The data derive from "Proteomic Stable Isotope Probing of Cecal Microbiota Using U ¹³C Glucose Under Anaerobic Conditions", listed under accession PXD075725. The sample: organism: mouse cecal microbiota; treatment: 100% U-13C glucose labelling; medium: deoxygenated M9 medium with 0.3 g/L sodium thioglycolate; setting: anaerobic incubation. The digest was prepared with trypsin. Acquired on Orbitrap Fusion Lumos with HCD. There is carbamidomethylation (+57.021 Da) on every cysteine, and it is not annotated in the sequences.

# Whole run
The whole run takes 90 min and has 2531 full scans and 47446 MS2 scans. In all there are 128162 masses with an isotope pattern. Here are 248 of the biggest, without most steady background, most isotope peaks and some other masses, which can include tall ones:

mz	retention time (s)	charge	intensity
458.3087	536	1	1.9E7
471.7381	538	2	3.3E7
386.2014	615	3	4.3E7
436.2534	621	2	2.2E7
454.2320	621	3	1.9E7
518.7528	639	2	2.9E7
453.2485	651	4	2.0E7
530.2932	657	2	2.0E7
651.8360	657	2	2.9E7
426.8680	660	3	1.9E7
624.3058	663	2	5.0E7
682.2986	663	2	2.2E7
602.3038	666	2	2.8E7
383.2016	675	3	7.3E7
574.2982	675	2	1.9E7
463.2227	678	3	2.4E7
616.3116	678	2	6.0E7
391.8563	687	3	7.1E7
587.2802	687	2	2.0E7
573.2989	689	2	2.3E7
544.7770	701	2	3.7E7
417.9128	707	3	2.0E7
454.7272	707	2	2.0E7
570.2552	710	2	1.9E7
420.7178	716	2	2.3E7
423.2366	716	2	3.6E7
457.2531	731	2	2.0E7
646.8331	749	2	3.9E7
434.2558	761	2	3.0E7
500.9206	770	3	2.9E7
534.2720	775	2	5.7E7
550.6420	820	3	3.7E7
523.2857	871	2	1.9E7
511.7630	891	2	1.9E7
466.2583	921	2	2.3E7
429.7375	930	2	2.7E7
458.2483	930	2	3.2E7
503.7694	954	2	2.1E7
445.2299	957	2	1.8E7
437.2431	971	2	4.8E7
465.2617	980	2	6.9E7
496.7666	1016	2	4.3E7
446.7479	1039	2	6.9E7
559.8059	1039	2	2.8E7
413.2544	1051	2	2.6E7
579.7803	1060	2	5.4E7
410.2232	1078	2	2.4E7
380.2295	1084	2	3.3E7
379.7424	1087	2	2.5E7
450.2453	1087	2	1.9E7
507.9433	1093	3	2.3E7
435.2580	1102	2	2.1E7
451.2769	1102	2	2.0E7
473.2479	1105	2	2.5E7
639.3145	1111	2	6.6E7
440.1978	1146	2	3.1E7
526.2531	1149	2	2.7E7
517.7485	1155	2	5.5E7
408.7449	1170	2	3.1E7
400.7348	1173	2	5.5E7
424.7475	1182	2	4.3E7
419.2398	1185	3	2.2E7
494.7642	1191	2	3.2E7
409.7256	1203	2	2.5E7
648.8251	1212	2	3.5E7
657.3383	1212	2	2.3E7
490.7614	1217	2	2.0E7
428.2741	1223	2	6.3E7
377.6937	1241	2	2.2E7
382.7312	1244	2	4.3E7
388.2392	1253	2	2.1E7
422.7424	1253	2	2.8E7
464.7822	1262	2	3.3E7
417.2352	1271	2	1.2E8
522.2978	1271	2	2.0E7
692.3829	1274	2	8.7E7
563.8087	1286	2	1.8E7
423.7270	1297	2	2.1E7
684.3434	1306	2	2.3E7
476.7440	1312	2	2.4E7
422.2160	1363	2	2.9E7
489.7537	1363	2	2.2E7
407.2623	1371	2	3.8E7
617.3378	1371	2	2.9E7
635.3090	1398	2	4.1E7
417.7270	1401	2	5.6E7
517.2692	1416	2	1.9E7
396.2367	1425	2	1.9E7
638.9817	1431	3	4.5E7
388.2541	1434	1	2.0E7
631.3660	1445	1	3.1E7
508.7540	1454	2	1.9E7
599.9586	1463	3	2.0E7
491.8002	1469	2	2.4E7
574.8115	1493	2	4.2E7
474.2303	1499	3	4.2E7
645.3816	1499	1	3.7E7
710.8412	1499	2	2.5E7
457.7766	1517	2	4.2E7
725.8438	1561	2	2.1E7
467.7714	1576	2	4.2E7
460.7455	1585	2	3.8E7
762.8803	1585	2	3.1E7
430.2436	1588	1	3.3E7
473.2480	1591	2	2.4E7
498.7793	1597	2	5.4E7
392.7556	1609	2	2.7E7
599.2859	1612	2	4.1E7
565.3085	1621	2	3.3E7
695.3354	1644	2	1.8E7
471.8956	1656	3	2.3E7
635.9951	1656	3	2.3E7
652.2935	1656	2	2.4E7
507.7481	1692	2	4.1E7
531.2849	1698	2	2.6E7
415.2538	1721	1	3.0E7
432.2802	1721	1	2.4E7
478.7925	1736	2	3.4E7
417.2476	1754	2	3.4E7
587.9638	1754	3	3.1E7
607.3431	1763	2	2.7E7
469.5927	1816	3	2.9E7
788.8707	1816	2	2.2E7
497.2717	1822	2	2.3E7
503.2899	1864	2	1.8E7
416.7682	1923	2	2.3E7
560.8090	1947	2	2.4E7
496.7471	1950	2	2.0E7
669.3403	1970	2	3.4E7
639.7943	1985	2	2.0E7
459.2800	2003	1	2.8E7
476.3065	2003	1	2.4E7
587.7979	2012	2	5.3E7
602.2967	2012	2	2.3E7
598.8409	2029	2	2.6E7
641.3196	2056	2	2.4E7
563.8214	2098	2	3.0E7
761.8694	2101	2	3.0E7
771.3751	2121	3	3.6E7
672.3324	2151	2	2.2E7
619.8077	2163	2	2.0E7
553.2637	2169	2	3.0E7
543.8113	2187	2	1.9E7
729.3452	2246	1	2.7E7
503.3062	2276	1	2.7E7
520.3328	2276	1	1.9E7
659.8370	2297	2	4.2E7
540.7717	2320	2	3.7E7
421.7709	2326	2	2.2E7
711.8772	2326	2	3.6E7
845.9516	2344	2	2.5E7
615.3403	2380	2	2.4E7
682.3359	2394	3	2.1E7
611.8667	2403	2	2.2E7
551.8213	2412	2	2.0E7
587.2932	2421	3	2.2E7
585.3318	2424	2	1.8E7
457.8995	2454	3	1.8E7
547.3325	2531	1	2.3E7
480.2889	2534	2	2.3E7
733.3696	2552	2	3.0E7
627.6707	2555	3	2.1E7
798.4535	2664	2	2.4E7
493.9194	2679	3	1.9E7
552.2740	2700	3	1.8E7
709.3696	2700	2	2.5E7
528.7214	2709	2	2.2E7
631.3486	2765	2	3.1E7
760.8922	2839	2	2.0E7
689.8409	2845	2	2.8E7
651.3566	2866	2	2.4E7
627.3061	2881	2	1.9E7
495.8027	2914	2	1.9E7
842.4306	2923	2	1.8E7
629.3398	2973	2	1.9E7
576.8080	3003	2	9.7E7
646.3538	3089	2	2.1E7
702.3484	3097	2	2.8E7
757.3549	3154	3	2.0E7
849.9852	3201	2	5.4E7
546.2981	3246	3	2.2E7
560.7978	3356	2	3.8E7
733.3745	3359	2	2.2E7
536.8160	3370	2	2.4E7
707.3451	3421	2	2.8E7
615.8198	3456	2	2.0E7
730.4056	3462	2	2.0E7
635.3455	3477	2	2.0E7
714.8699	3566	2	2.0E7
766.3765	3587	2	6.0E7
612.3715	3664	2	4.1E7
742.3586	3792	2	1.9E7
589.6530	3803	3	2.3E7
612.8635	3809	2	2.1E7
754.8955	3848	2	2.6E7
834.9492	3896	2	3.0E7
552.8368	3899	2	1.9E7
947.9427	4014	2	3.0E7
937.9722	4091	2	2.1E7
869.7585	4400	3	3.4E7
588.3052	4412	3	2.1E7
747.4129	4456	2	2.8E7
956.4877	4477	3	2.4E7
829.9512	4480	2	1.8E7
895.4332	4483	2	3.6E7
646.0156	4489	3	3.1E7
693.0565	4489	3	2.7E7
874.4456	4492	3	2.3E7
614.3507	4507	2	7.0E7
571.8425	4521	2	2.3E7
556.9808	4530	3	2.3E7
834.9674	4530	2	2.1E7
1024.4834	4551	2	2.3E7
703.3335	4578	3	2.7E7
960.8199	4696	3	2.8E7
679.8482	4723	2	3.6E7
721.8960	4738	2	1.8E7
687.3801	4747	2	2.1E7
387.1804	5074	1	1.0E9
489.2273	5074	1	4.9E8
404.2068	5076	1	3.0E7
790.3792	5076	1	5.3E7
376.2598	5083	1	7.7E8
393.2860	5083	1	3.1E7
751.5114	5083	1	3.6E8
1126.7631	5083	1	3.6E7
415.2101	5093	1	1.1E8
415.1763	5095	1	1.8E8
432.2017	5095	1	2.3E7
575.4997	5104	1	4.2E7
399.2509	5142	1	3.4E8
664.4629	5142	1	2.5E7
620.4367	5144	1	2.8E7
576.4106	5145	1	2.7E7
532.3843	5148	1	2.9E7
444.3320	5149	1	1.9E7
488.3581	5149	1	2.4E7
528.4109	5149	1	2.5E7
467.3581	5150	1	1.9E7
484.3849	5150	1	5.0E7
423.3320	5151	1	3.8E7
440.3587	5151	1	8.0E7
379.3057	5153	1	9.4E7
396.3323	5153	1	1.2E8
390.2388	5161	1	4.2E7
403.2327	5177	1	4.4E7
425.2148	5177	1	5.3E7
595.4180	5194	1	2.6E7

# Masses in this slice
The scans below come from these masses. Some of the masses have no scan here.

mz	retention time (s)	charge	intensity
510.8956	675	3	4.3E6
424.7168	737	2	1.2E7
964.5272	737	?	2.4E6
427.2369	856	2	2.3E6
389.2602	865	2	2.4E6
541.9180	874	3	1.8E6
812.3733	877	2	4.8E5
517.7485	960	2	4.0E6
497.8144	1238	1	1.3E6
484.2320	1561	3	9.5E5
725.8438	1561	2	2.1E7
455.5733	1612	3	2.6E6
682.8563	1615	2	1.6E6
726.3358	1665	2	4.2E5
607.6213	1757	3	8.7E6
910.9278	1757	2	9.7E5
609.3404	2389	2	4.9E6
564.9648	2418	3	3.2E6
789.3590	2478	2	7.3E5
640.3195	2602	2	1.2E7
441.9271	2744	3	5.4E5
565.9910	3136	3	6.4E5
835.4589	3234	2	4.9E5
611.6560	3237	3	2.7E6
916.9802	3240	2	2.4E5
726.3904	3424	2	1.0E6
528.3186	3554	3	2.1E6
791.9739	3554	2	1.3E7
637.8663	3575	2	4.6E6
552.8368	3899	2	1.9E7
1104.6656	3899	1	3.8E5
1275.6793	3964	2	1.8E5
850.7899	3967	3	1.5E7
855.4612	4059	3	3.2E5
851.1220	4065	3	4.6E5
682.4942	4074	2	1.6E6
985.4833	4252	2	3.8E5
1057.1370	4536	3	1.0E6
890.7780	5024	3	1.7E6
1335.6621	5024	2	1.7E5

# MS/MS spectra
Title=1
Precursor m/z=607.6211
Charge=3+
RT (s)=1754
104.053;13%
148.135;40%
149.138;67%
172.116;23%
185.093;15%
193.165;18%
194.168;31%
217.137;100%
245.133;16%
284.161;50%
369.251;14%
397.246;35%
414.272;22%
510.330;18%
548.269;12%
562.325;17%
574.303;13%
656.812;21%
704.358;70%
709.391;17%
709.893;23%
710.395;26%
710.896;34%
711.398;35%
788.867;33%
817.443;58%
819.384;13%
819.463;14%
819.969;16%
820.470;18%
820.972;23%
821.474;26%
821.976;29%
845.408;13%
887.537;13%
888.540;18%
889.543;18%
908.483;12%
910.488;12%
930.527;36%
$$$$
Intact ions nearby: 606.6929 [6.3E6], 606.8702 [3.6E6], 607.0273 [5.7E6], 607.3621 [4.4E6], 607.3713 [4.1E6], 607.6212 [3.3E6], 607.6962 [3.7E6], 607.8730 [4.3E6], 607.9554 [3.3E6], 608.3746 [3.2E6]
Ions assigned: y4 at 414.272, y5 at 574.303, y7 at 819.384, y11(2+) at 656.812, y13(2+) at 788.867, y14(2+) at 845.408, b2 at 245.133, y4-NH3 at 397.246, a2 at 217.137, M immonium at 104.053
Candidates, best first:
1. MIYTHEVQNMCPVAK (high)
Further peaks fit a co-eluting peptide: SPVILGVSEGAGK, charge 2, m/z 607.34; its peaks: b2 at 185.093, b3 at 284.161, b5 at 510.330, y6 at 548.269, y8 at 704.358, y9 at 817.443, y10 at 930.527

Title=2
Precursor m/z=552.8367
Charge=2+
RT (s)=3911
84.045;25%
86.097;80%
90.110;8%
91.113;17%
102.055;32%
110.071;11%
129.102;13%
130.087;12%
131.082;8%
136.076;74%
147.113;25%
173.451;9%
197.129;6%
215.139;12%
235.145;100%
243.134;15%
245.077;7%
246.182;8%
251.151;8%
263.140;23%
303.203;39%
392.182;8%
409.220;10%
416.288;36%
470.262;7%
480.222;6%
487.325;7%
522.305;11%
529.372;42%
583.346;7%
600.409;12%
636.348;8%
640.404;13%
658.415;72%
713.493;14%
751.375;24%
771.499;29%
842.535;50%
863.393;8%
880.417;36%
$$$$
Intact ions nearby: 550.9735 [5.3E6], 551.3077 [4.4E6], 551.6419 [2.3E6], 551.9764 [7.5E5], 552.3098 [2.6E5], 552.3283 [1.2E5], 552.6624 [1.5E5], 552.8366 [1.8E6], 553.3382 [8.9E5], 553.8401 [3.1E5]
Ions assigned: y1 at 147.113, y4 at 487.325, y5 at 600.409, y6 at 713.493, y7 at 842.535, b2 at 263.140, b3 at 392.182, y1-H2O at 129.102, y1-NH3 at 130.087, a2 at 235.145, internal EL-CO at 215.139, internal EL at 243.134, internal ELIN at 470.262, E-H2O immonium at 84.045, L/I immonium at 86.097, E immonium at 102.055, Y immonium at 136.076
Candidates, best first:
1. VYELINLLK (very high)

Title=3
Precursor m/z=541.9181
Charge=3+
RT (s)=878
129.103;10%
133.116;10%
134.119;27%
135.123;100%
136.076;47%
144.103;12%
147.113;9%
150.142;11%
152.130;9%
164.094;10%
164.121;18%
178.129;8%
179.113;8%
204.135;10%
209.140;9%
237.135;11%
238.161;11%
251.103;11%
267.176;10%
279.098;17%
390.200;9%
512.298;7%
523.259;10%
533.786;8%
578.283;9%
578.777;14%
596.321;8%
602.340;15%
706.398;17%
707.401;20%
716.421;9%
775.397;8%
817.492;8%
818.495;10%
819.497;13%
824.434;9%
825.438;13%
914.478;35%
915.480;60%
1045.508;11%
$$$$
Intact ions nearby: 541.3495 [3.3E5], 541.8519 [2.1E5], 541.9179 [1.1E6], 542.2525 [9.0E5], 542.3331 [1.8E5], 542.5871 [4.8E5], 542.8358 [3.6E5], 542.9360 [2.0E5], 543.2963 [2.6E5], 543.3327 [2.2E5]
Ions assigned: y1 at 147.113, y2 at 204.135, y4 at 390.200, y11 at 1045.508, y11(2+) at 523.259, b2 at 279.098, y1-H2O at 129.103, y12-H2O(2+) at 578.283, y12-NH3(2+) at 578.777, a2 at 251.103, Y immonium at 136.076
Candidates, best first:
1. YDTAQGGYAGHIGEGK (high)

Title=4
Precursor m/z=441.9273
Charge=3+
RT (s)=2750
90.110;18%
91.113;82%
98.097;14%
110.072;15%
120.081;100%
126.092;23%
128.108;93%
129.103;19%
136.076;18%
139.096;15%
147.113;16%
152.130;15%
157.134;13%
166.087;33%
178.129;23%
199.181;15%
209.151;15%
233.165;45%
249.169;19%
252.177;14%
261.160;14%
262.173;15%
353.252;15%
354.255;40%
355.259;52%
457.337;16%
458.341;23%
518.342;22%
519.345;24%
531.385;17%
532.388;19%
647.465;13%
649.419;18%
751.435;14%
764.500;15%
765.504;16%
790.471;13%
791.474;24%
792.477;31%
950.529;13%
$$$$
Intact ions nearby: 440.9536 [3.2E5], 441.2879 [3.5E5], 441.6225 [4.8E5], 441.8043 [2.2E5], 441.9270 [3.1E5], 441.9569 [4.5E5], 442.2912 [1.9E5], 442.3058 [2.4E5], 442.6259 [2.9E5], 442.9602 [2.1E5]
Ions assigned: y1 at 147.113, y6 at 751.435, y8 at 950.529, b2 at 261.160, y1-H2O at 129.103, a2 at 233.165, F immonium at 120.081
Candidates, best first:
1. IFLAQFDTIKK (high)

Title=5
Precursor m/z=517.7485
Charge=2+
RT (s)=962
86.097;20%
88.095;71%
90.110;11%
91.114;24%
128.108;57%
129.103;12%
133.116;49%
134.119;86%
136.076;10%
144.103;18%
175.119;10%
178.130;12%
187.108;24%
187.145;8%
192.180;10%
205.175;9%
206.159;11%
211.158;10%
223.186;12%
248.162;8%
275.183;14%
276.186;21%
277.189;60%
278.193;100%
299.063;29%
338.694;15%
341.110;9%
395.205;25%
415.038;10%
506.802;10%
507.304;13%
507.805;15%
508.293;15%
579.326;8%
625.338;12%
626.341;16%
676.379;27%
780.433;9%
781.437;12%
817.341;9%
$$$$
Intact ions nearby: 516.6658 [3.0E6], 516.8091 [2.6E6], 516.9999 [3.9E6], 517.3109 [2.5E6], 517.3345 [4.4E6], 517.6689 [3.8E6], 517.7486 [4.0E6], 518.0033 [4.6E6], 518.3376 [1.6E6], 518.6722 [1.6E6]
Ions assigned: y1 at 175.119, y3 at 395.205, y4 at 508.293, y5 at 579.326, y6 at 676.379, y6(2+) at 338.694, b3-H2O at 341.110, L/I immonium at 86.097, Y immonium at 136.076
Candidates, best first:
1. EDNPALGYR (very high)

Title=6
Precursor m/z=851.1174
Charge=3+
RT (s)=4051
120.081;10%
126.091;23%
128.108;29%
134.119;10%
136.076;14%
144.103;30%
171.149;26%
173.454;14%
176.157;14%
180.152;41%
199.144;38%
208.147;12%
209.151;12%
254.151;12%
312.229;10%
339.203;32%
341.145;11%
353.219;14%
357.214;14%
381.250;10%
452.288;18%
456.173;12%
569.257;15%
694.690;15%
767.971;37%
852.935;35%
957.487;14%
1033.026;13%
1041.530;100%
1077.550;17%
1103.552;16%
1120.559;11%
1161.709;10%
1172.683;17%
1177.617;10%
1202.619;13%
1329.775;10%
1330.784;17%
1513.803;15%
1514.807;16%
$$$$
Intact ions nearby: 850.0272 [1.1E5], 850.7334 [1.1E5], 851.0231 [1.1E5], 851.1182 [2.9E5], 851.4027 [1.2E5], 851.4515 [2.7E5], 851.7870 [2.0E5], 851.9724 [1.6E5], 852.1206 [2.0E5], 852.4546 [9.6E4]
Ions assigned: y9 at 1103.552, y10 at 1202.619, y13 at 1513.803, y17(2+) at 957.487, y19(2+) at 1041.530, y21(2+) at 1120.559, b2 at 199.144, b3 at 312.229, y19-NH3(2+) at 1033.026, b4-H2O at 381.250, b5-H2O at 452.288, a2 at 171.149, internal PAGN[Deamidated] at 341.145, internal PAGN[Deamidated]D at 456.173, internal PAGN[Deamidated]DL at 569.257, F immonium at 120.081, y13 isotope at 1514.807
Candidates, best first:
1. VVISAPAGN[Deamidated]DLPTIVFNTNHETLK (high)

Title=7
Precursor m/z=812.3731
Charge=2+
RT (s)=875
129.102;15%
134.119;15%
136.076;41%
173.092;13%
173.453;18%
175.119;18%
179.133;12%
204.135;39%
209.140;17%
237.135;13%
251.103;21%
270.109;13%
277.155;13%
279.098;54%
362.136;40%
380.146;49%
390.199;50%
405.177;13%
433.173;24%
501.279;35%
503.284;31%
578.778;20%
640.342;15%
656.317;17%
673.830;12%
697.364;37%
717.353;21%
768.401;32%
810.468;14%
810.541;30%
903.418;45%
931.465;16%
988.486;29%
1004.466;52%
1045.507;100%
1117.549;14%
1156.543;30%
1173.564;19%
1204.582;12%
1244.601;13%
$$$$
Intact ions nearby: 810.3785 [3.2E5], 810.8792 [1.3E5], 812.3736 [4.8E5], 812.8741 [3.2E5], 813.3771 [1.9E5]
Same neutral mass as scan 3, at another charge and at about the same time. Recurring here: that scan's b2, y2, y4 and y11.
Ions assigned: y2 at 204.135, y4 at 390.199, y5 at 503.284, y6 at 640.342, y7 at 697.364, y8 at 768.401, y9 at 931.465, y10 at 988.486, y11 at 1045.507, y12 at 1173.564, y13 at 1244.601, b2 at 279.098, b3 at 380.146, y1-H2O at 129.102, y12-NH3 at 1156.543, y12-NH3(2+) at 578.778, b3-H2O at 362.136, b4-H2O at 433.173, a2 at 251.103, internal TA at 173.092, Y immonium at 136.076
Candidates, best first:
1. YDTAQGGYAGHIGEGK (very high)

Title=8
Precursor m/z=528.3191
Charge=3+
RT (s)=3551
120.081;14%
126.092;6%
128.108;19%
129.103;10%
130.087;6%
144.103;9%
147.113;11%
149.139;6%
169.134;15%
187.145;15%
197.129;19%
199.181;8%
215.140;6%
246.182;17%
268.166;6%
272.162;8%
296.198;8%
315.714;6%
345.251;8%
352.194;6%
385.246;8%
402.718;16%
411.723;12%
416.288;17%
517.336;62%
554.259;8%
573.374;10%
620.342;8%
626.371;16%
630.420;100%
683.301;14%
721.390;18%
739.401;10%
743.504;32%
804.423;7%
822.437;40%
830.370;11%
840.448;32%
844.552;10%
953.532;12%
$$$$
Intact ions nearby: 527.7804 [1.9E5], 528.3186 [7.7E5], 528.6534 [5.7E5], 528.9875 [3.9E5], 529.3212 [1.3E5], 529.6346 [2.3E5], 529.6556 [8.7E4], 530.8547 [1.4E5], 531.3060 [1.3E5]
Ions assigned: y1 at 147.113, y2 at 246.182, y3 at 345.251, y4 at 416.288, y5 at 517.336, y6 at 630.420, y6(2+) at 315.714, y7 at 743.504, y8 at 844.552, b2 at 197.129, b3 at 296.198, b8 at 739.401, b9 at 840.448, b10 at 953.532, y1-H2O at 129.103, y1-NH3 at 130.087, b7-H2O at 620.342, b8-H2O at 721.390, b9-H2O at 822.437, a2 at 169.134, internal TI-CO at 187.145, internal TI at 215.140, internal TAV at 272.162, internal LTAV at 385.246
Candidates, best first:
1. VPVPTGSTTILTAVVK (very high)

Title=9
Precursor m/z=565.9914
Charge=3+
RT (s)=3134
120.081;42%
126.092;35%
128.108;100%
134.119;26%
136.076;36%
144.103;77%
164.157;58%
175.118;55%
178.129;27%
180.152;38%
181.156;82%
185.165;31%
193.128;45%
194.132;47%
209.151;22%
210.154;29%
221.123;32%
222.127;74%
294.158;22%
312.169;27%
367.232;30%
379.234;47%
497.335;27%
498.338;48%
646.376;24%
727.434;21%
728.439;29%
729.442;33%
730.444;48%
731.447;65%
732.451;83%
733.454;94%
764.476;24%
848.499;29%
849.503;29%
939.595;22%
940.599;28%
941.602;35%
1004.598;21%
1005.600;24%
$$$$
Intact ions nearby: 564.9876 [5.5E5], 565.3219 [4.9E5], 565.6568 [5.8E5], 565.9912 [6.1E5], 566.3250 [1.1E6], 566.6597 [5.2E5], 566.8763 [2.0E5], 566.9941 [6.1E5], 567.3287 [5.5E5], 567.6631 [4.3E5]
Ions assigned: -
Candidates, best first: not identified

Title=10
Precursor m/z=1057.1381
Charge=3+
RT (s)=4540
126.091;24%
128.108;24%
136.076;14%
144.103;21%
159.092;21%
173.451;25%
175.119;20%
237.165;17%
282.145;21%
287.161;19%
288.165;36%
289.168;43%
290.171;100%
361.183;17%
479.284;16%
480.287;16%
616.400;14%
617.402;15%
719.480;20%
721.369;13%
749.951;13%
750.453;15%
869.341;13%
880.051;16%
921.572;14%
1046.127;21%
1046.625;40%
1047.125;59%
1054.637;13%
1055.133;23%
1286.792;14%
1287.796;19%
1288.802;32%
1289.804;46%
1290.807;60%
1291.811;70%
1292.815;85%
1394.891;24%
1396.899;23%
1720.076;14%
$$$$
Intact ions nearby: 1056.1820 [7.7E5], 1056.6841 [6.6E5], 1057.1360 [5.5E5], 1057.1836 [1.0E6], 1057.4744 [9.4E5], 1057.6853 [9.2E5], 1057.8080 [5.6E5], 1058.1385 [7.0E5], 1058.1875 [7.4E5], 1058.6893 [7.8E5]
Ions assigned: -
Candidates, best first: unknown

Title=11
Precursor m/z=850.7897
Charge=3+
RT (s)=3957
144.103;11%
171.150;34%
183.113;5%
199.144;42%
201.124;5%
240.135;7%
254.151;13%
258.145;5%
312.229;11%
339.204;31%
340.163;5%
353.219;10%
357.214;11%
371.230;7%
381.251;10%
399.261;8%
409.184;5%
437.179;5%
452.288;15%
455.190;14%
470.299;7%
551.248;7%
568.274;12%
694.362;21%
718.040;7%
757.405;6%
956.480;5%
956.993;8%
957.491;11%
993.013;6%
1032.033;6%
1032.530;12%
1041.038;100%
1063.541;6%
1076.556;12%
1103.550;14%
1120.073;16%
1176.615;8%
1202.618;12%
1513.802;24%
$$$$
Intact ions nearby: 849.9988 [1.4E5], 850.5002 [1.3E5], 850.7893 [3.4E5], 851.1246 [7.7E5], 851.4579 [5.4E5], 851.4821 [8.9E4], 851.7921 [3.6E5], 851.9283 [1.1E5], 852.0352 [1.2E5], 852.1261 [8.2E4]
Against scan 6, this peptide measures about 0.98 Da lighter. The peaks in common include scan 6's b2, b3, y9, y10 and y13. Moved by the same mass, divided by the ion's charge: scan 6's y17(2+) to 956.993, y19(2+) to 1041.038, y21(2+) to 1120.073.
Ions assigned: y8 at 956.480, y9 at 1103.550, y10 at 1202.618, y13 at 1513.802, y13(2+) at 757.405, y17(2+) at 956.993, y19(2+) at 1041.038, y20(2+) at 1076.556, y21(2+) at 1120.073, y22(2+) at 1176.615, b2 at 199.144, b3 at 312.229, b4 at 399.261, b5 at 470.299, y19-H2O(2+) at 1032.033, y19-NH3(2+) at 1032.530, b4-H2O at 381.251, b5-H2O at 452.288, a2 at 171.150, internal IS-H2O at 183.113, internal IS at 201.124, internal APA at 240.135, internal PAGN at 340.163, internal VISA at 371.230, internal PAGND at 455.190, internal PAGNDL at 568.274, y17(2+) isotope at 957.491
Candidates, best first:
1. VVISAPAGNDLPTIVFNTNHETLK (high)

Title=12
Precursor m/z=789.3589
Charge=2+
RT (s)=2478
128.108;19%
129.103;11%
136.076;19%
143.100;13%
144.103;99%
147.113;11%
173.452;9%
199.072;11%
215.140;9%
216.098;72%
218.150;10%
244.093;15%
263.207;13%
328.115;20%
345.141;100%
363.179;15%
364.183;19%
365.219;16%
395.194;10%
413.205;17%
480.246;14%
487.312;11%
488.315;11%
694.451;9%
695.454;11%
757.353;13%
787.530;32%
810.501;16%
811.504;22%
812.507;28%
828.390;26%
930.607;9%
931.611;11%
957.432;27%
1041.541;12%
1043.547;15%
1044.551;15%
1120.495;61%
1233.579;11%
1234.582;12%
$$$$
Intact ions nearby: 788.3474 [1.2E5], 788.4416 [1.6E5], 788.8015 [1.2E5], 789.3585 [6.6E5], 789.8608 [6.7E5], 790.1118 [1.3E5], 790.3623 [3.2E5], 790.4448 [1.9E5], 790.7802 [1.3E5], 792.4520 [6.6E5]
Ions assigned: -
Candidates, best first: unidentified

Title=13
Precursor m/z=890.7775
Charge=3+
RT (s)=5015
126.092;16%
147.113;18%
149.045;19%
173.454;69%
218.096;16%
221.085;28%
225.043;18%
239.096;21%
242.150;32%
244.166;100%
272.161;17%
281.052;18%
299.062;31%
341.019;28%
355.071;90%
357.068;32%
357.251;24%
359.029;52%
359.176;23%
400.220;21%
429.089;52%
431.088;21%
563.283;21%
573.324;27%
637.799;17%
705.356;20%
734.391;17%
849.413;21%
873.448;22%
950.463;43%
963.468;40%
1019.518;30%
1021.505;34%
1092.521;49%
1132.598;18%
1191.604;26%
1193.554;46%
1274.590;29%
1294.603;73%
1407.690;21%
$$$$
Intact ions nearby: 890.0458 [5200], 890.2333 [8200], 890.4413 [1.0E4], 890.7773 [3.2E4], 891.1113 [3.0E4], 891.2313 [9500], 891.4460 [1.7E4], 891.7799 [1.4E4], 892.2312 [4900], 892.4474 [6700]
Ions assigned: y1 at 147.113, y2 at 244.166, y3 at 357.251, y5 at 573.324, y8 at 963.468, y10 at 1193.554, y11 at 1294.603, y12 at 1407.690, b3 at 272.161, b4 at 400.220, b5 at 563.283, b7 at 705.356, b11 at 1019.518, b12 at 1132.598, b9-H2O at 873.448, internal LQ at 242.150
Candidates, best first:
1. SALQYAASVAGLMITTECMVTDLPK (very high)

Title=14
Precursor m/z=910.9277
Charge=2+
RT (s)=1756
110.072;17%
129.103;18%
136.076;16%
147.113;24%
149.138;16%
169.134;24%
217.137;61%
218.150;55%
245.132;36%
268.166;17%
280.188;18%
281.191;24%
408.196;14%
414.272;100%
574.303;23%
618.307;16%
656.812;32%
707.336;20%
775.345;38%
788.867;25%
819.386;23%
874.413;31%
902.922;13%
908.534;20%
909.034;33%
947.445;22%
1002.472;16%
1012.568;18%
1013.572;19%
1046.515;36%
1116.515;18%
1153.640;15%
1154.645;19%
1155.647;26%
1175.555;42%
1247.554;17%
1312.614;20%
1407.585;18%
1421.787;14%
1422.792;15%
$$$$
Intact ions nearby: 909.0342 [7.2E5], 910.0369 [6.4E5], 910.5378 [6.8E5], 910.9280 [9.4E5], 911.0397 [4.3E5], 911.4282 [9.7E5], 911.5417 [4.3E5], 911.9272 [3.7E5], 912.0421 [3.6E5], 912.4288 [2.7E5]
The same neutral mass as scan 1, in a different charge state and at about the same time. Recurring here: scan 1's b2, y4, y5, y7, y11(2+) and y13(2+).
Ions assigned: y1 at 147.113, y2 at 218.150, y4 at 414.272, y5 at 574.303, y7 at 819.386, y8 at 947.445, y9 at 1046.515, y10 at 1175.555, y11 at 1312.614, y11(2+) at 656.812, y12(2+) at 707.336, y13(2+) at 788.867, b2 at 245.132, b3 at 408.196, b6 at 775.345, b7 at 874.413, b8 at 1002.472, b9 at 1116.515, b10 at 1247.554, b11 at 1407.585, y1-H2O at 129.103, a2 at 217.137, internal PVA at 268.166, H immonium at 110.072, Y immonium at 136.076
Candidates, best first:
1. MIYTHEVQNMCPVAK (very high)

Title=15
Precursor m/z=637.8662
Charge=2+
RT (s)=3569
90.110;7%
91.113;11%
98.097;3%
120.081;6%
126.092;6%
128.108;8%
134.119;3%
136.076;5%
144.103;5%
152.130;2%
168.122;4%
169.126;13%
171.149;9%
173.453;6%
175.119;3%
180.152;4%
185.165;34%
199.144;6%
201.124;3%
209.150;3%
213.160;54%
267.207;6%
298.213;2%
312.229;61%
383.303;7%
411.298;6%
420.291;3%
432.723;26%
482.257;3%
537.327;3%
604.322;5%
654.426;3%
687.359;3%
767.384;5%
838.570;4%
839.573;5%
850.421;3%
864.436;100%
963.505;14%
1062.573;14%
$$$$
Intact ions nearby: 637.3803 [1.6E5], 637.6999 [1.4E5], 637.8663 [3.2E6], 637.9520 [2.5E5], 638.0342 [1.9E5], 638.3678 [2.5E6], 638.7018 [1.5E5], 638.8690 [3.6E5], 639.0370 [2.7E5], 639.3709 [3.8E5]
Ions assigned: y1 at 175.119, y5 at 604.322, y6 at 767.384, y7 at 864.436, y7(2+) at 432.723, y8 at 963.505, y8(2+) at 482.257, y9 at 1062.573, b2 at 213.160, b3 at 312.229, b4 at 411.298, a2 at 185.165, a4 at 383.303, internal VV-CO at 171.149, internal VV at 199.144, internal VVV at 298.213, F immonium at 120.081, Y immonium at 136.076
Candidates, best first:
1. LVVVPYANPFR (very high)

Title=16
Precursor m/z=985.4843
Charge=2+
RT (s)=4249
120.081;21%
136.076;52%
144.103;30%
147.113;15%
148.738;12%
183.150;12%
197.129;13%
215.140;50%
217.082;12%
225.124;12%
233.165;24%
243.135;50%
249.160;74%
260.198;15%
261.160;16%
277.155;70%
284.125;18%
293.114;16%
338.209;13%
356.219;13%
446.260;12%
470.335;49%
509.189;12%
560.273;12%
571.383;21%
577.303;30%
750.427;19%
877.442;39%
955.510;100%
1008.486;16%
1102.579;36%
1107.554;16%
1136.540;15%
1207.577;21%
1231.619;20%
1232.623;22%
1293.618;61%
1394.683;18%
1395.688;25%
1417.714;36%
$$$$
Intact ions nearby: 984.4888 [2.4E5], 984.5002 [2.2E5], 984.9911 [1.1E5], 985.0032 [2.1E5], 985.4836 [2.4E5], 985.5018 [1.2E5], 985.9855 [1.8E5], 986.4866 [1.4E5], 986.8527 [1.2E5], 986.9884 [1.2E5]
Ions assigned: y1 at 147.113, y2 at 260.198, y4 at 446.260, y5 at 577.303, y10 at 1107.554, y12 at 1293.618, b2 at 277.155, b5-H2O at 560.273, a2 at 249.160, Y immonium at 136.076
Candidates, best first:
1. YLVDSVGETNMAIMEGIK (high)

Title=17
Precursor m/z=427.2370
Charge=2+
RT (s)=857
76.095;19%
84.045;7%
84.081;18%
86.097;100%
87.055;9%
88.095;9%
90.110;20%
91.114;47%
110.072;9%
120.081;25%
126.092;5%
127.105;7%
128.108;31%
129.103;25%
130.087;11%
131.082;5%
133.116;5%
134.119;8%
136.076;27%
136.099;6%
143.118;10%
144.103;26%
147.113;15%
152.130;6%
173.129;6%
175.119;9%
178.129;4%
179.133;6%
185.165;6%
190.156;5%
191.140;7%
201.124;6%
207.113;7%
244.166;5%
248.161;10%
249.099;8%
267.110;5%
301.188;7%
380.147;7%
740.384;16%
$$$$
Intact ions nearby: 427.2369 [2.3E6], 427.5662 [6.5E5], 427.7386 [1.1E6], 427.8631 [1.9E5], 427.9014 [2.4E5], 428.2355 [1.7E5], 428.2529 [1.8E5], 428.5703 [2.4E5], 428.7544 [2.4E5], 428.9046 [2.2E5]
Ions assigned: y1 at 147.113, y2 at 248.161, y6 at 740.384, b2 at 201.124, y1-H2O at 129.103, y1-NH3 at 130.087, a2 at 173.129, internal SEY at 380.147, E-H2O immonium at 84.045, K-NH3 immonium at 84.081, L/I immonium at 86.097, Y immonium at 136.076
Candidates, best first:
1. ISEYITK (moderate)

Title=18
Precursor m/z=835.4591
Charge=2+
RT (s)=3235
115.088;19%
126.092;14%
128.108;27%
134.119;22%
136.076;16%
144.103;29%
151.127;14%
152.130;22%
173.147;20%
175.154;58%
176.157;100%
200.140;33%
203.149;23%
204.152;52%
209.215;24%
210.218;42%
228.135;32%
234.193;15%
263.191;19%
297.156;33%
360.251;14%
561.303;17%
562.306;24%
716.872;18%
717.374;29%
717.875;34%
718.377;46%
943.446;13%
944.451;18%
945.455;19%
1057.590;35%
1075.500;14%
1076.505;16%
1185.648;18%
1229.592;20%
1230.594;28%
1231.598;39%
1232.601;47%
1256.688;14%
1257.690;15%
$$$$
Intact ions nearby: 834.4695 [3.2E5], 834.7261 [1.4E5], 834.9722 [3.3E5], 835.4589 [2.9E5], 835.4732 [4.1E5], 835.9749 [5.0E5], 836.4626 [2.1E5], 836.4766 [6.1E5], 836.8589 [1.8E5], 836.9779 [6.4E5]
Ions assigned: y10 at 1057.590, y12 at 1185.648, y13 at 1256.688, b2 at 228.135, b3-H2O at 297.156, a2 at 200.140, y13 isotope at 1257.690
Candidates, best first:
1. NLSVAGAPSLVELNASK (high)

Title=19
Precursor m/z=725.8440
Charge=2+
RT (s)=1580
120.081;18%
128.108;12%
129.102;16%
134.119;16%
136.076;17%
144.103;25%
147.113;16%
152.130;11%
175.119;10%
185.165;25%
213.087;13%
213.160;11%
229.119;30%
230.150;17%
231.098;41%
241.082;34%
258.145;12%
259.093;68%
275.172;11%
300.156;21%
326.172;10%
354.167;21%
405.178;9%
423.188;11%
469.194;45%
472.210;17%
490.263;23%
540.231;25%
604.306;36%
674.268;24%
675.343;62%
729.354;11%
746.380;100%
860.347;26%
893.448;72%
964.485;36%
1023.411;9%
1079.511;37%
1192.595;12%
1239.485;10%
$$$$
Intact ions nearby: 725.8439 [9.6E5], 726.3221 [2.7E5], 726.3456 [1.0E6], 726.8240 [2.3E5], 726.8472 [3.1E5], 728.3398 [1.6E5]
Ions assigned: y1 at 147.113, y2 at 275.172, y4 at 490.263, y5 at 604.306, y6 at 675.343, y7 at 746.380, y8 at 893.448, y9 at 964.485, y10 at 1079.511, y11 at 1192.595, b2 at 259.093, y1-H2O at 129.102, y2-NH3 at 258.145, y7-NH3 at 729.354, b2-H2O at 241.082, b3-H2O at 354.167, b4-H2O at 469.194, b5-H2O at 540.231, a2 at 231.098, internal LD at 229.119, internal LDA at 300.156, internal DAFA at 405.178, F immonium at 120.081
Candidates, best first:
1. EELDAFAANSQQK (very high)

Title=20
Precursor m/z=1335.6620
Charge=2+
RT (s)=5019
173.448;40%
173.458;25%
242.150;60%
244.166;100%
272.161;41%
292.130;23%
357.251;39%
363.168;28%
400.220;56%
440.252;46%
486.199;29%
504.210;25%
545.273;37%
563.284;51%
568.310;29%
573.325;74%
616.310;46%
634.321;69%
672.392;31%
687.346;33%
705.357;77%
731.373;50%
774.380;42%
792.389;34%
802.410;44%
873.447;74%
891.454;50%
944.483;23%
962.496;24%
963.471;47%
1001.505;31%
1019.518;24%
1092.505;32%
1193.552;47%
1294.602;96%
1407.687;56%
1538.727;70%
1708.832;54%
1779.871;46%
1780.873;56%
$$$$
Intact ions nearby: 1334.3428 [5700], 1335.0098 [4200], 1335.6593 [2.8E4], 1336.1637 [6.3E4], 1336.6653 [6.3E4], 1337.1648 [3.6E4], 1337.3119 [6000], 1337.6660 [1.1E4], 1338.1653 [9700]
The same neutral mass as scan 13, at another charge and at about the same time. The peaks in common include that scan's b11, y2, y3, y5, y8, y10, y11 and y12.
Ions assigned: y2 at 244.166, y3 at 357.251, y5 at 573.325, y6 at 672.392, y8 at 963.471, y9 at 1092.505, y10 at 1193.552, y11 at 1294.602, y12 at 1407.687, y13 at 1538.727, y15 at 1708.832, y16 at 1779.871, b3 at 272.161, b4 at 400.220, b5 at 563.284, b6 at 634.321, b7 at 705.357, b8 at 792.389, b9 at 891.454, b10 at 962.496, b11 at 1019.518, b5-H2O at 545.273, b6-H2O at 616.310, b7-H2O at 687.346, b8-H2O at 774.380, b9-H2O at 873.447, b10-H2O at 944.483, b11-H2O at 1001.505, internal LQ at 242.150, internal QY at 292.130, internal QYA at 363.168, y16 isotope at 1780.873
Candidates, best first:
1. SALQYAASVAGLMITTECMVTDLPK (very high)

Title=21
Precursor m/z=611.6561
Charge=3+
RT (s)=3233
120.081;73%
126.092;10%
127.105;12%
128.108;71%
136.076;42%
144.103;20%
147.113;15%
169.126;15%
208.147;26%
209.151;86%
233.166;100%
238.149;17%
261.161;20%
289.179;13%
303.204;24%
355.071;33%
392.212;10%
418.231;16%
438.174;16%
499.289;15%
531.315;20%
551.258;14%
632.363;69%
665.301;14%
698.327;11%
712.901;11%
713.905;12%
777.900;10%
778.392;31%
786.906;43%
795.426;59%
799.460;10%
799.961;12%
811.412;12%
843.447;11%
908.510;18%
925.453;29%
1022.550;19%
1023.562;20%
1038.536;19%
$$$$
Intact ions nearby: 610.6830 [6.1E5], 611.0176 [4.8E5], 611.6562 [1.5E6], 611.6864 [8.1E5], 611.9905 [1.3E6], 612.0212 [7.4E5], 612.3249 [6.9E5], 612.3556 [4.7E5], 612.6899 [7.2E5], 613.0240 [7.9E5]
Ions assigned: y1 at 147.113, y3 at 303.204, y4 at 418.231, y5 at 531.315, y6 at 632.363, y7 at 795.426, y8 at 908.510, y9 at 1022.550, y14(2+) at 786.906, y15(2+) at 843.447, b2 at 261.161, b6 at 698.327, b7 at 811.412, b8 at 925.453, b9 at 1038.536, y7-NH3 at 778.392, y14-H2O(2+) at 777.900, a2 at 233.166, internal ADHN at 438.174, F immonium at 120.081, Y immonium at 136.076, y9 isotope at 1023.562
Candidates, best first:
1. FIADHNINLYTIDGVK (very high)

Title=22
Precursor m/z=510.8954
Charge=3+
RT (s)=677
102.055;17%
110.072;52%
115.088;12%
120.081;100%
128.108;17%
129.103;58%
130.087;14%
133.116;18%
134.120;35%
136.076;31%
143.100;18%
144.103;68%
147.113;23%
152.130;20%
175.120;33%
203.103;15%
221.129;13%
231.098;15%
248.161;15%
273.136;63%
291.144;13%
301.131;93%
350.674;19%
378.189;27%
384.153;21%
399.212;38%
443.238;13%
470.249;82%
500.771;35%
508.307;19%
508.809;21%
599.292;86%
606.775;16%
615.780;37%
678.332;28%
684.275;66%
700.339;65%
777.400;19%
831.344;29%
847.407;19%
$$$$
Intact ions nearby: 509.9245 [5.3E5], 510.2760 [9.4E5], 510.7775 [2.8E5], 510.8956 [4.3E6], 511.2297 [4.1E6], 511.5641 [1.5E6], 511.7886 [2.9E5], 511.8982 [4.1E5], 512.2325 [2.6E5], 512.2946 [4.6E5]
Ions assigned: y1 at 175.120, y3 at 399.212, y4 at 470.249, y5 at 599.292, y6 at 700.339, y6(2+) at 350.674, y7 at 847.407, y11(2+) at 615.780, b2 at 301.131, b6 at 684.275, b7 at 831.344, y5-H2O(2+) at 291.144, y11-H2O(2+) at 606.775, a2 at 273.136, internal TE-CO at 203.103, internal TE at 231.098, internal PNGD at 384.153, E immonium at 102.055, H immonium at 110.072, F immonium at 120.081, Y immonium at 136.076
Candidates, best first:
1. HYPNGDFTEASHR (very high)

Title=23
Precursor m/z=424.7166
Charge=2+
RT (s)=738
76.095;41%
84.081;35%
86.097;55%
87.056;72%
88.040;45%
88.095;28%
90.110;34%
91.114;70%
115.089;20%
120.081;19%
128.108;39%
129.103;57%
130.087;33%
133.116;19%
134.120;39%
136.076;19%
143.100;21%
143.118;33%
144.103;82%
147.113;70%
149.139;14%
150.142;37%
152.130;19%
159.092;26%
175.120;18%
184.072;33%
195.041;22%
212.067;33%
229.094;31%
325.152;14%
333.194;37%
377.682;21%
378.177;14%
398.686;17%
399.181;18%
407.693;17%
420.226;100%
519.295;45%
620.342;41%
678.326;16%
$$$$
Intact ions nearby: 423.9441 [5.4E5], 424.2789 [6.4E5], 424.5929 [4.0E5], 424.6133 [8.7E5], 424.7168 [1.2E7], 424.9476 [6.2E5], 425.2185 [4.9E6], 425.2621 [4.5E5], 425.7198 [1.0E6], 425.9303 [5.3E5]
Ions assigned: y1 at 147.113, y2 at 333.194, y3 at 420.226, y4 at 519.295, y5 at 620.342, b2 at 229.094, y1-H2O at 129.103, y1-NH3 at 130.087, b2-NH3 at 212.067, a1 at 87.056, K-NH3 immonium at 84.081, W immonium at 159.092
Candidates, best first:
1. NNTVSWK (high)

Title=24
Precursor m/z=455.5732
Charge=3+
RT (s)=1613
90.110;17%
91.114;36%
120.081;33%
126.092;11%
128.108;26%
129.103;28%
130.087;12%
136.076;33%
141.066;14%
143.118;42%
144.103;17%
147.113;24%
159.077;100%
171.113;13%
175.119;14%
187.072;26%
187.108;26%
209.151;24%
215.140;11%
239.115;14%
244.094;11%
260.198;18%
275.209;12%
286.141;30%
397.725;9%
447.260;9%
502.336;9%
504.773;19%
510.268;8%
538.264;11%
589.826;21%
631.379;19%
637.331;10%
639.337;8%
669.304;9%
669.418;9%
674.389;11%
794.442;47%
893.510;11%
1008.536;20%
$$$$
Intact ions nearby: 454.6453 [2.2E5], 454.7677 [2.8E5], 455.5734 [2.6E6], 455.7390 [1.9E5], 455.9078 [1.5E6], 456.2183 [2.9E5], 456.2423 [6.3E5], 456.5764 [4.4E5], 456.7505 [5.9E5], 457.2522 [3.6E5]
Ions assigned: y1 at 147.113, y2 at 275.209, y4 at 502.336, y5 at 631.379, y6 at 794.442, y6(2+) at 397.725, y7 at 893.510, y7(2+) at 447.260, y8 at 1008.536, y8(2+) at 504.773, y10(2+) at 589.826, b2 at 187.072, b3 at 244.094, y1-H2O at 129.103, y1-NH3 at 130.087, a2 at 159.077, internal GL-CO at 143.118, internal GL at 171.113, internal GLD at 286.141, Y immonium at 136.076
Candidates, best first:
1. DAGLDVYEQVKK (very high)

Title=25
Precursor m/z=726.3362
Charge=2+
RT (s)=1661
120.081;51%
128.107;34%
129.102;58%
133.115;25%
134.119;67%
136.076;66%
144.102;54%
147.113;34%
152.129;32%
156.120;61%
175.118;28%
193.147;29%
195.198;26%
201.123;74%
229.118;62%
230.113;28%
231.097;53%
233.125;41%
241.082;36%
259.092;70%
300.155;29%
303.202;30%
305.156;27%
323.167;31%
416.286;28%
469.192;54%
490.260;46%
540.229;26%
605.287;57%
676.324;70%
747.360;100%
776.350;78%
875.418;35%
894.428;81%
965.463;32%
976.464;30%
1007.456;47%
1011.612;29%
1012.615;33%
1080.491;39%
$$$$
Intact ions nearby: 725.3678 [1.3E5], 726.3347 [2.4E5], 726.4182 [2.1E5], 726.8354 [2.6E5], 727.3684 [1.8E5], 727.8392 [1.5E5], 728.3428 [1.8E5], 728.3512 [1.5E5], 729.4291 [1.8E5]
Compared with scan 19, this peptide measures about 0.98 Da heavier. The peaks in common include scan 19's b2, y1 and y4. Moved by the same mass: scan 19's y5 to 605.287, y6 to 676.324, y7 to 747.360, y8 to 894.428, y9 to 965.463.
Ions assigned: y1 at 147.113, y4 at 490.260, y5 at 605.287, y6 at 676.324, y7 at 747.360, y8 at 894.428, y9 at 965.463, y10 at 1080.491, b2 at 259.092, b7 at 776.350, y1-H2O at 129.102, b2-H2O at 241.082, b4-H2O at 469.192, b5-H2O at 540.229, a2 at 231.097, internal LD-CO at 201.123, internal LD at 229.118, internal LDA at 300.155, F immonium at 120.081
Candidates, best first:
1. EELDAFAAN[Deamidated]SQQK (high)

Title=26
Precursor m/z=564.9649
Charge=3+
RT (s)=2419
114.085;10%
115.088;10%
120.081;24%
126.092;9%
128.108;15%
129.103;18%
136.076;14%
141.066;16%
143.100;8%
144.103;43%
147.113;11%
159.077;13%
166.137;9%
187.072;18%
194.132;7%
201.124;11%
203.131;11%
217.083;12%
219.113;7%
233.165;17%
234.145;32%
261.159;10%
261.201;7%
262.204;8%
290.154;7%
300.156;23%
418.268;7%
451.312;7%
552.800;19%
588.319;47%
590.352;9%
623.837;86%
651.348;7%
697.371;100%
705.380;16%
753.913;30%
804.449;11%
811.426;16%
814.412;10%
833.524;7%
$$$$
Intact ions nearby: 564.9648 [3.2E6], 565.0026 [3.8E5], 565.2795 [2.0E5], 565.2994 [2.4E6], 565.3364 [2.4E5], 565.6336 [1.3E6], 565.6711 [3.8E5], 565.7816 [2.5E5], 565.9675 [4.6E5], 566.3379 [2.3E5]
Ions assigned: y1 at 147.113, y2 at 234.145, y4 at 418.268, y6 at 590.352, y7 at 705.380, y8 at 804.449, y11(2+) at 552.800, y12(2+) at 588.319, y13(2+) at 623.837, y14(2+) at 697.371, y15(2+) at 753.913, y16(2+) at 811.426, b2 at 187.072, b3 at 300.156, y1-H2O at 129.103, y4-NH3(2+) at 201.124, a2 at 159.077, internal FA at 219.113, internal IF-CO at 233.165, internal IF at 261.159, F immonium at 120.081
Candidates, best first:
1. ADIFAAGDKVDATAISK (very high)

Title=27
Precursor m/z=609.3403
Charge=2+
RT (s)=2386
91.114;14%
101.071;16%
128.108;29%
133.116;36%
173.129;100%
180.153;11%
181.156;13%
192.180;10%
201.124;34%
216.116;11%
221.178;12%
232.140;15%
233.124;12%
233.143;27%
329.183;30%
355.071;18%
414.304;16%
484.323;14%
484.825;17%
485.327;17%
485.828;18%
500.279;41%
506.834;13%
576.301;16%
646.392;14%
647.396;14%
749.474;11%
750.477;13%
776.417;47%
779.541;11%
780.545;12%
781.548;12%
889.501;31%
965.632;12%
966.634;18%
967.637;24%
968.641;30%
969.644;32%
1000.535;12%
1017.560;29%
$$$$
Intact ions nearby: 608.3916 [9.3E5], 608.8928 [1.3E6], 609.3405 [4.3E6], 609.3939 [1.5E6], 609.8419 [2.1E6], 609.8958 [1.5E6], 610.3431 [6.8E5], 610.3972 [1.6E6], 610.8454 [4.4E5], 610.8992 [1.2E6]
Ions assigned: y5 at 576.301, y7 at 776.417, y8 at 889.501, y9 at 1017.560, b2 at 201.124, b3 at 329.183, y9-NH3 at 1000.535, y9-H2O(2+) at 500.279, a2 at 173.129, Q immonium at 101.071
Candidates, best first:
1. TVQISLNSIDK (high)

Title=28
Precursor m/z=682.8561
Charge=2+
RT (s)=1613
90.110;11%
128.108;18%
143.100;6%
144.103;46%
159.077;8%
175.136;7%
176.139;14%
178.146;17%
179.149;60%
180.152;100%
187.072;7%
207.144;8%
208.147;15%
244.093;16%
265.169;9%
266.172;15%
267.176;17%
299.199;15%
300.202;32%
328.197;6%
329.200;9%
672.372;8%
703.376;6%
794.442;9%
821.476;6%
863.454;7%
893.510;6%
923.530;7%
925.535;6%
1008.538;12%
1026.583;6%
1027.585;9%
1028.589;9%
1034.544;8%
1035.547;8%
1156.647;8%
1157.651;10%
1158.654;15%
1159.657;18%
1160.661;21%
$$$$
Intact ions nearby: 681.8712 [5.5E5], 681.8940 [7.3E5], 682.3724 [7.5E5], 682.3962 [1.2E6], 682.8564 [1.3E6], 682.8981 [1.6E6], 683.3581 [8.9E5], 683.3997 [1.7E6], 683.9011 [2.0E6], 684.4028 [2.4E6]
The same neutral mass as scan 24, at another charge and at about the same time. Recurring here: that scan's b2, b3, y6, y7 and y8.
Ions assigned: y6 at 794.442, y7 at 893.510, y8 at 1008.538, b2 at 187.072, b3 at 244.093, a2 at 159.077
Candidates, best first:
1. DAGLDVYEQVKK (high)

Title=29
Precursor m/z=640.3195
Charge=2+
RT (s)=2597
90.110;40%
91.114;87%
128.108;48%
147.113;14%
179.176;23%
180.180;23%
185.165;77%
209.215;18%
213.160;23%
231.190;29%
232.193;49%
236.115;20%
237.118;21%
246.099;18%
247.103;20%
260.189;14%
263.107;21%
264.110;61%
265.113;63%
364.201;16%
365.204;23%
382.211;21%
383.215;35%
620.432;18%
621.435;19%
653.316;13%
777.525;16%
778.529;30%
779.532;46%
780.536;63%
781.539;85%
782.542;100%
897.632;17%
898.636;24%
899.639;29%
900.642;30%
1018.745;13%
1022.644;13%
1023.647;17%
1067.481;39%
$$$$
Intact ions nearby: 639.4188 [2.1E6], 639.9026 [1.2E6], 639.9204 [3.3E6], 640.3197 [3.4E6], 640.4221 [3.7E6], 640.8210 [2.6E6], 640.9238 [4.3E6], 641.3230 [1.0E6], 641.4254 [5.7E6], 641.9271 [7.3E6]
Ions assigned: y1 at 147.113, y5 at 653.316, y8 at 1067.481, b2 at 213.160, a2 at 185.165
Candidates, best first:
1. LVNNWDEYVK (high)

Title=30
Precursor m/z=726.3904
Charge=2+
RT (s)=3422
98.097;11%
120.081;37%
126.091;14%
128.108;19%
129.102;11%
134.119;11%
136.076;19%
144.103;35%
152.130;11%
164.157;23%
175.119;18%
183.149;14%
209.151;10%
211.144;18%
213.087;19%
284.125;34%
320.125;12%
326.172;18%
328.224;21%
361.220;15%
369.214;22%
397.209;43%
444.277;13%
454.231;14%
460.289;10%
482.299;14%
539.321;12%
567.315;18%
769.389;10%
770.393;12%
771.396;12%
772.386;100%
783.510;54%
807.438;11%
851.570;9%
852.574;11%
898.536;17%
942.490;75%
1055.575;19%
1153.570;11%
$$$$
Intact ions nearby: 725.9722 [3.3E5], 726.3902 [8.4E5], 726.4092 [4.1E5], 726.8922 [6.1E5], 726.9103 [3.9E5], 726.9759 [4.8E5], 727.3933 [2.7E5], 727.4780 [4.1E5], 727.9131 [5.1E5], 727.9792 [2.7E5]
Ions assigned: y1 at 175.119, y6 at 772.386, y8 at 942.490, y9 at 1055.575, b2 at 211.144, b3 at 326.172, b4 at 397.209, b6 at 567.315, a2 at 183.149, a4 at 369.214, a6 at 539.321, internal PDA at 284.125, internal PDAIG at 454.231
Candidates, best first:
1. LPDAIGIPEEELR (very high)

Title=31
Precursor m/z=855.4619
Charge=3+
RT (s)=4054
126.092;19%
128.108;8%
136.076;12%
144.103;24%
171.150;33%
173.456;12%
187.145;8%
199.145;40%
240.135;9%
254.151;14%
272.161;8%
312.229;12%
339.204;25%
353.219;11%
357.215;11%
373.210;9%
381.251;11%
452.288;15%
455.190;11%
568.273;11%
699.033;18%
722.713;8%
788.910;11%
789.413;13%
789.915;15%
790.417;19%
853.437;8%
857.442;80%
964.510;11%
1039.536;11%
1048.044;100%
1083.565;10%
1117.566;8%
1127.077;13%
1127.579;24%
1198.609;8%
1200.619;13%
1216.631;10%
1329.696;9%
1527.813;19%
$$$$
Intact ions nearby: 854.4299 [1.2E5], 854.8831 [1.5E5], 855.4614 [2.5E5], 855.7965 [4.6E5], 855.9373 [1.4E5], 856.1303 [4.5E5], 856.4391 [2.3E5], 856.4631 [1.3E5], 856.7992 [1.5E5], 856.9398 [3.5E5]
Ions assigned: y9 at 1117.566, y10 at 1216.631, y13 at 1527.813, y19(2+) at 1048.044, y20(2+) at 1083.565, y21(2+) at 1127.077, y22(3+) at 789.413, b2 at 199.145, b3 at 312.229, y10-H2O at 1198.609, y19-NH3(2+) at 1039.536, b4-H2O at 381.251, b5-H2O at 452.288, b23-H2O(2+) at 1200.619, a2 at 171.150, internal APA at 240.135, internal ISA-H2O at 254.151, internal ISA at 272.161, internal PAGND at 455.190, internal PAGNDL at 568.273, y21(2+) isotope at 1127.579
Candidates, best first:
1. VVISAPAGNDLPTIVFNTNHE[Methyl]TLK (very low)

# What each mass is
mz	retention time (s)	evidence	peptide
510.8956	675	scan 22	HYPNGDFTEASHR
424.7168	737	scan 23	NNTVSWK
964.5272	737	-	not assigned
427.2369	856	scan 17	ISEYITK (uncertain)
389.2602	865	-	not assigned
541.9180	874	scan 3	YDTAQGGYAGHIGEGK
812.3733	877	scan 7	YDTAQGGYAGHIGEGK
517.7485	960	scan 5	EDNPALGYR
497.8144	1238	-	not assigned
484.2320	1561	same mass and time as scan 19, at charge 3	EELDAFAANSQQK
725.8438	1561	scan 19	EELDAFAANSQQK
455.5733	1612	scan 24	DAGLDVYEQVKK
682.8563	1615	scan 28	DAGLDVYEQVKK
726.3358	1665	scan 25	EELDAFAAN[Deamidated]SQQK
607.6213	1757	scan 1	MIYTHEVQNMCPVAK
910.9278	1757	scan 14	MIYTHEVQNMCPVAK
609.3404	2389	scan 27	TVQISLNSIDK
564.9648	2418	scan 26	ADIFAAGDKVDATAISK
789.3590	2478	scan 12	not assigned
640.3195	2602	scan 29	LVNNWDEYVK
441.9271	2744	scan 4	IFLAQFDTIKK
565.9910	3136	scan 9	not assigned
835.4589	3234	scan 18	NLSVAGAPSLVELNASK
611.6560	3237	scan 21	FIADHNINLYTIDGVK
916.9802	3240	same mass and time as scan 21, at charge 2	FIADHNINLYTIDGVK
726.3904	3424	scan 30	LPDAIGIPEEELR
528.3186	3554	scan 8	VPVPTGSTTILTAVVK
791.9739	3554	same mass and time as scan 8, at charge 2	VPVPTGSTTILTAVVK
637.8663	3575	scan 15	LVVVPYANPFR
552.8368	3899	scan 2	VYELINLLK
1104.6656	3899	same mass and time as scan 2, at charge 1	VYELINLLK
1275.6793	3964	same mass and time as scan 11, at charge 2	VVISAPAGNDLPTIVFNTNHETLK
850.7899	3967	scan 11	VVISAPAGNDLPTIVFNTNHETLK
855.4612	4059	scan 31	VVISAPAGNDLPTIVFNTNHE[Methyl]TLK (only a guess)
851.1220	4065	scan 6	VVISAPAGN[Deamidated]DLPTIVFNTNHETLK
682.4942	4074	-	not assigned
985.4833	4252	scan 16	YLVDSVGETNMAIMEGIK
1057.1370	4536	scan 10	not assigned
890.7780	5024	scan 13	SALQYAASVAGLMITTECMVTDLPK
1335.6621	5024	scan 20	SALQYAASVAGLMITTECMVTDLPK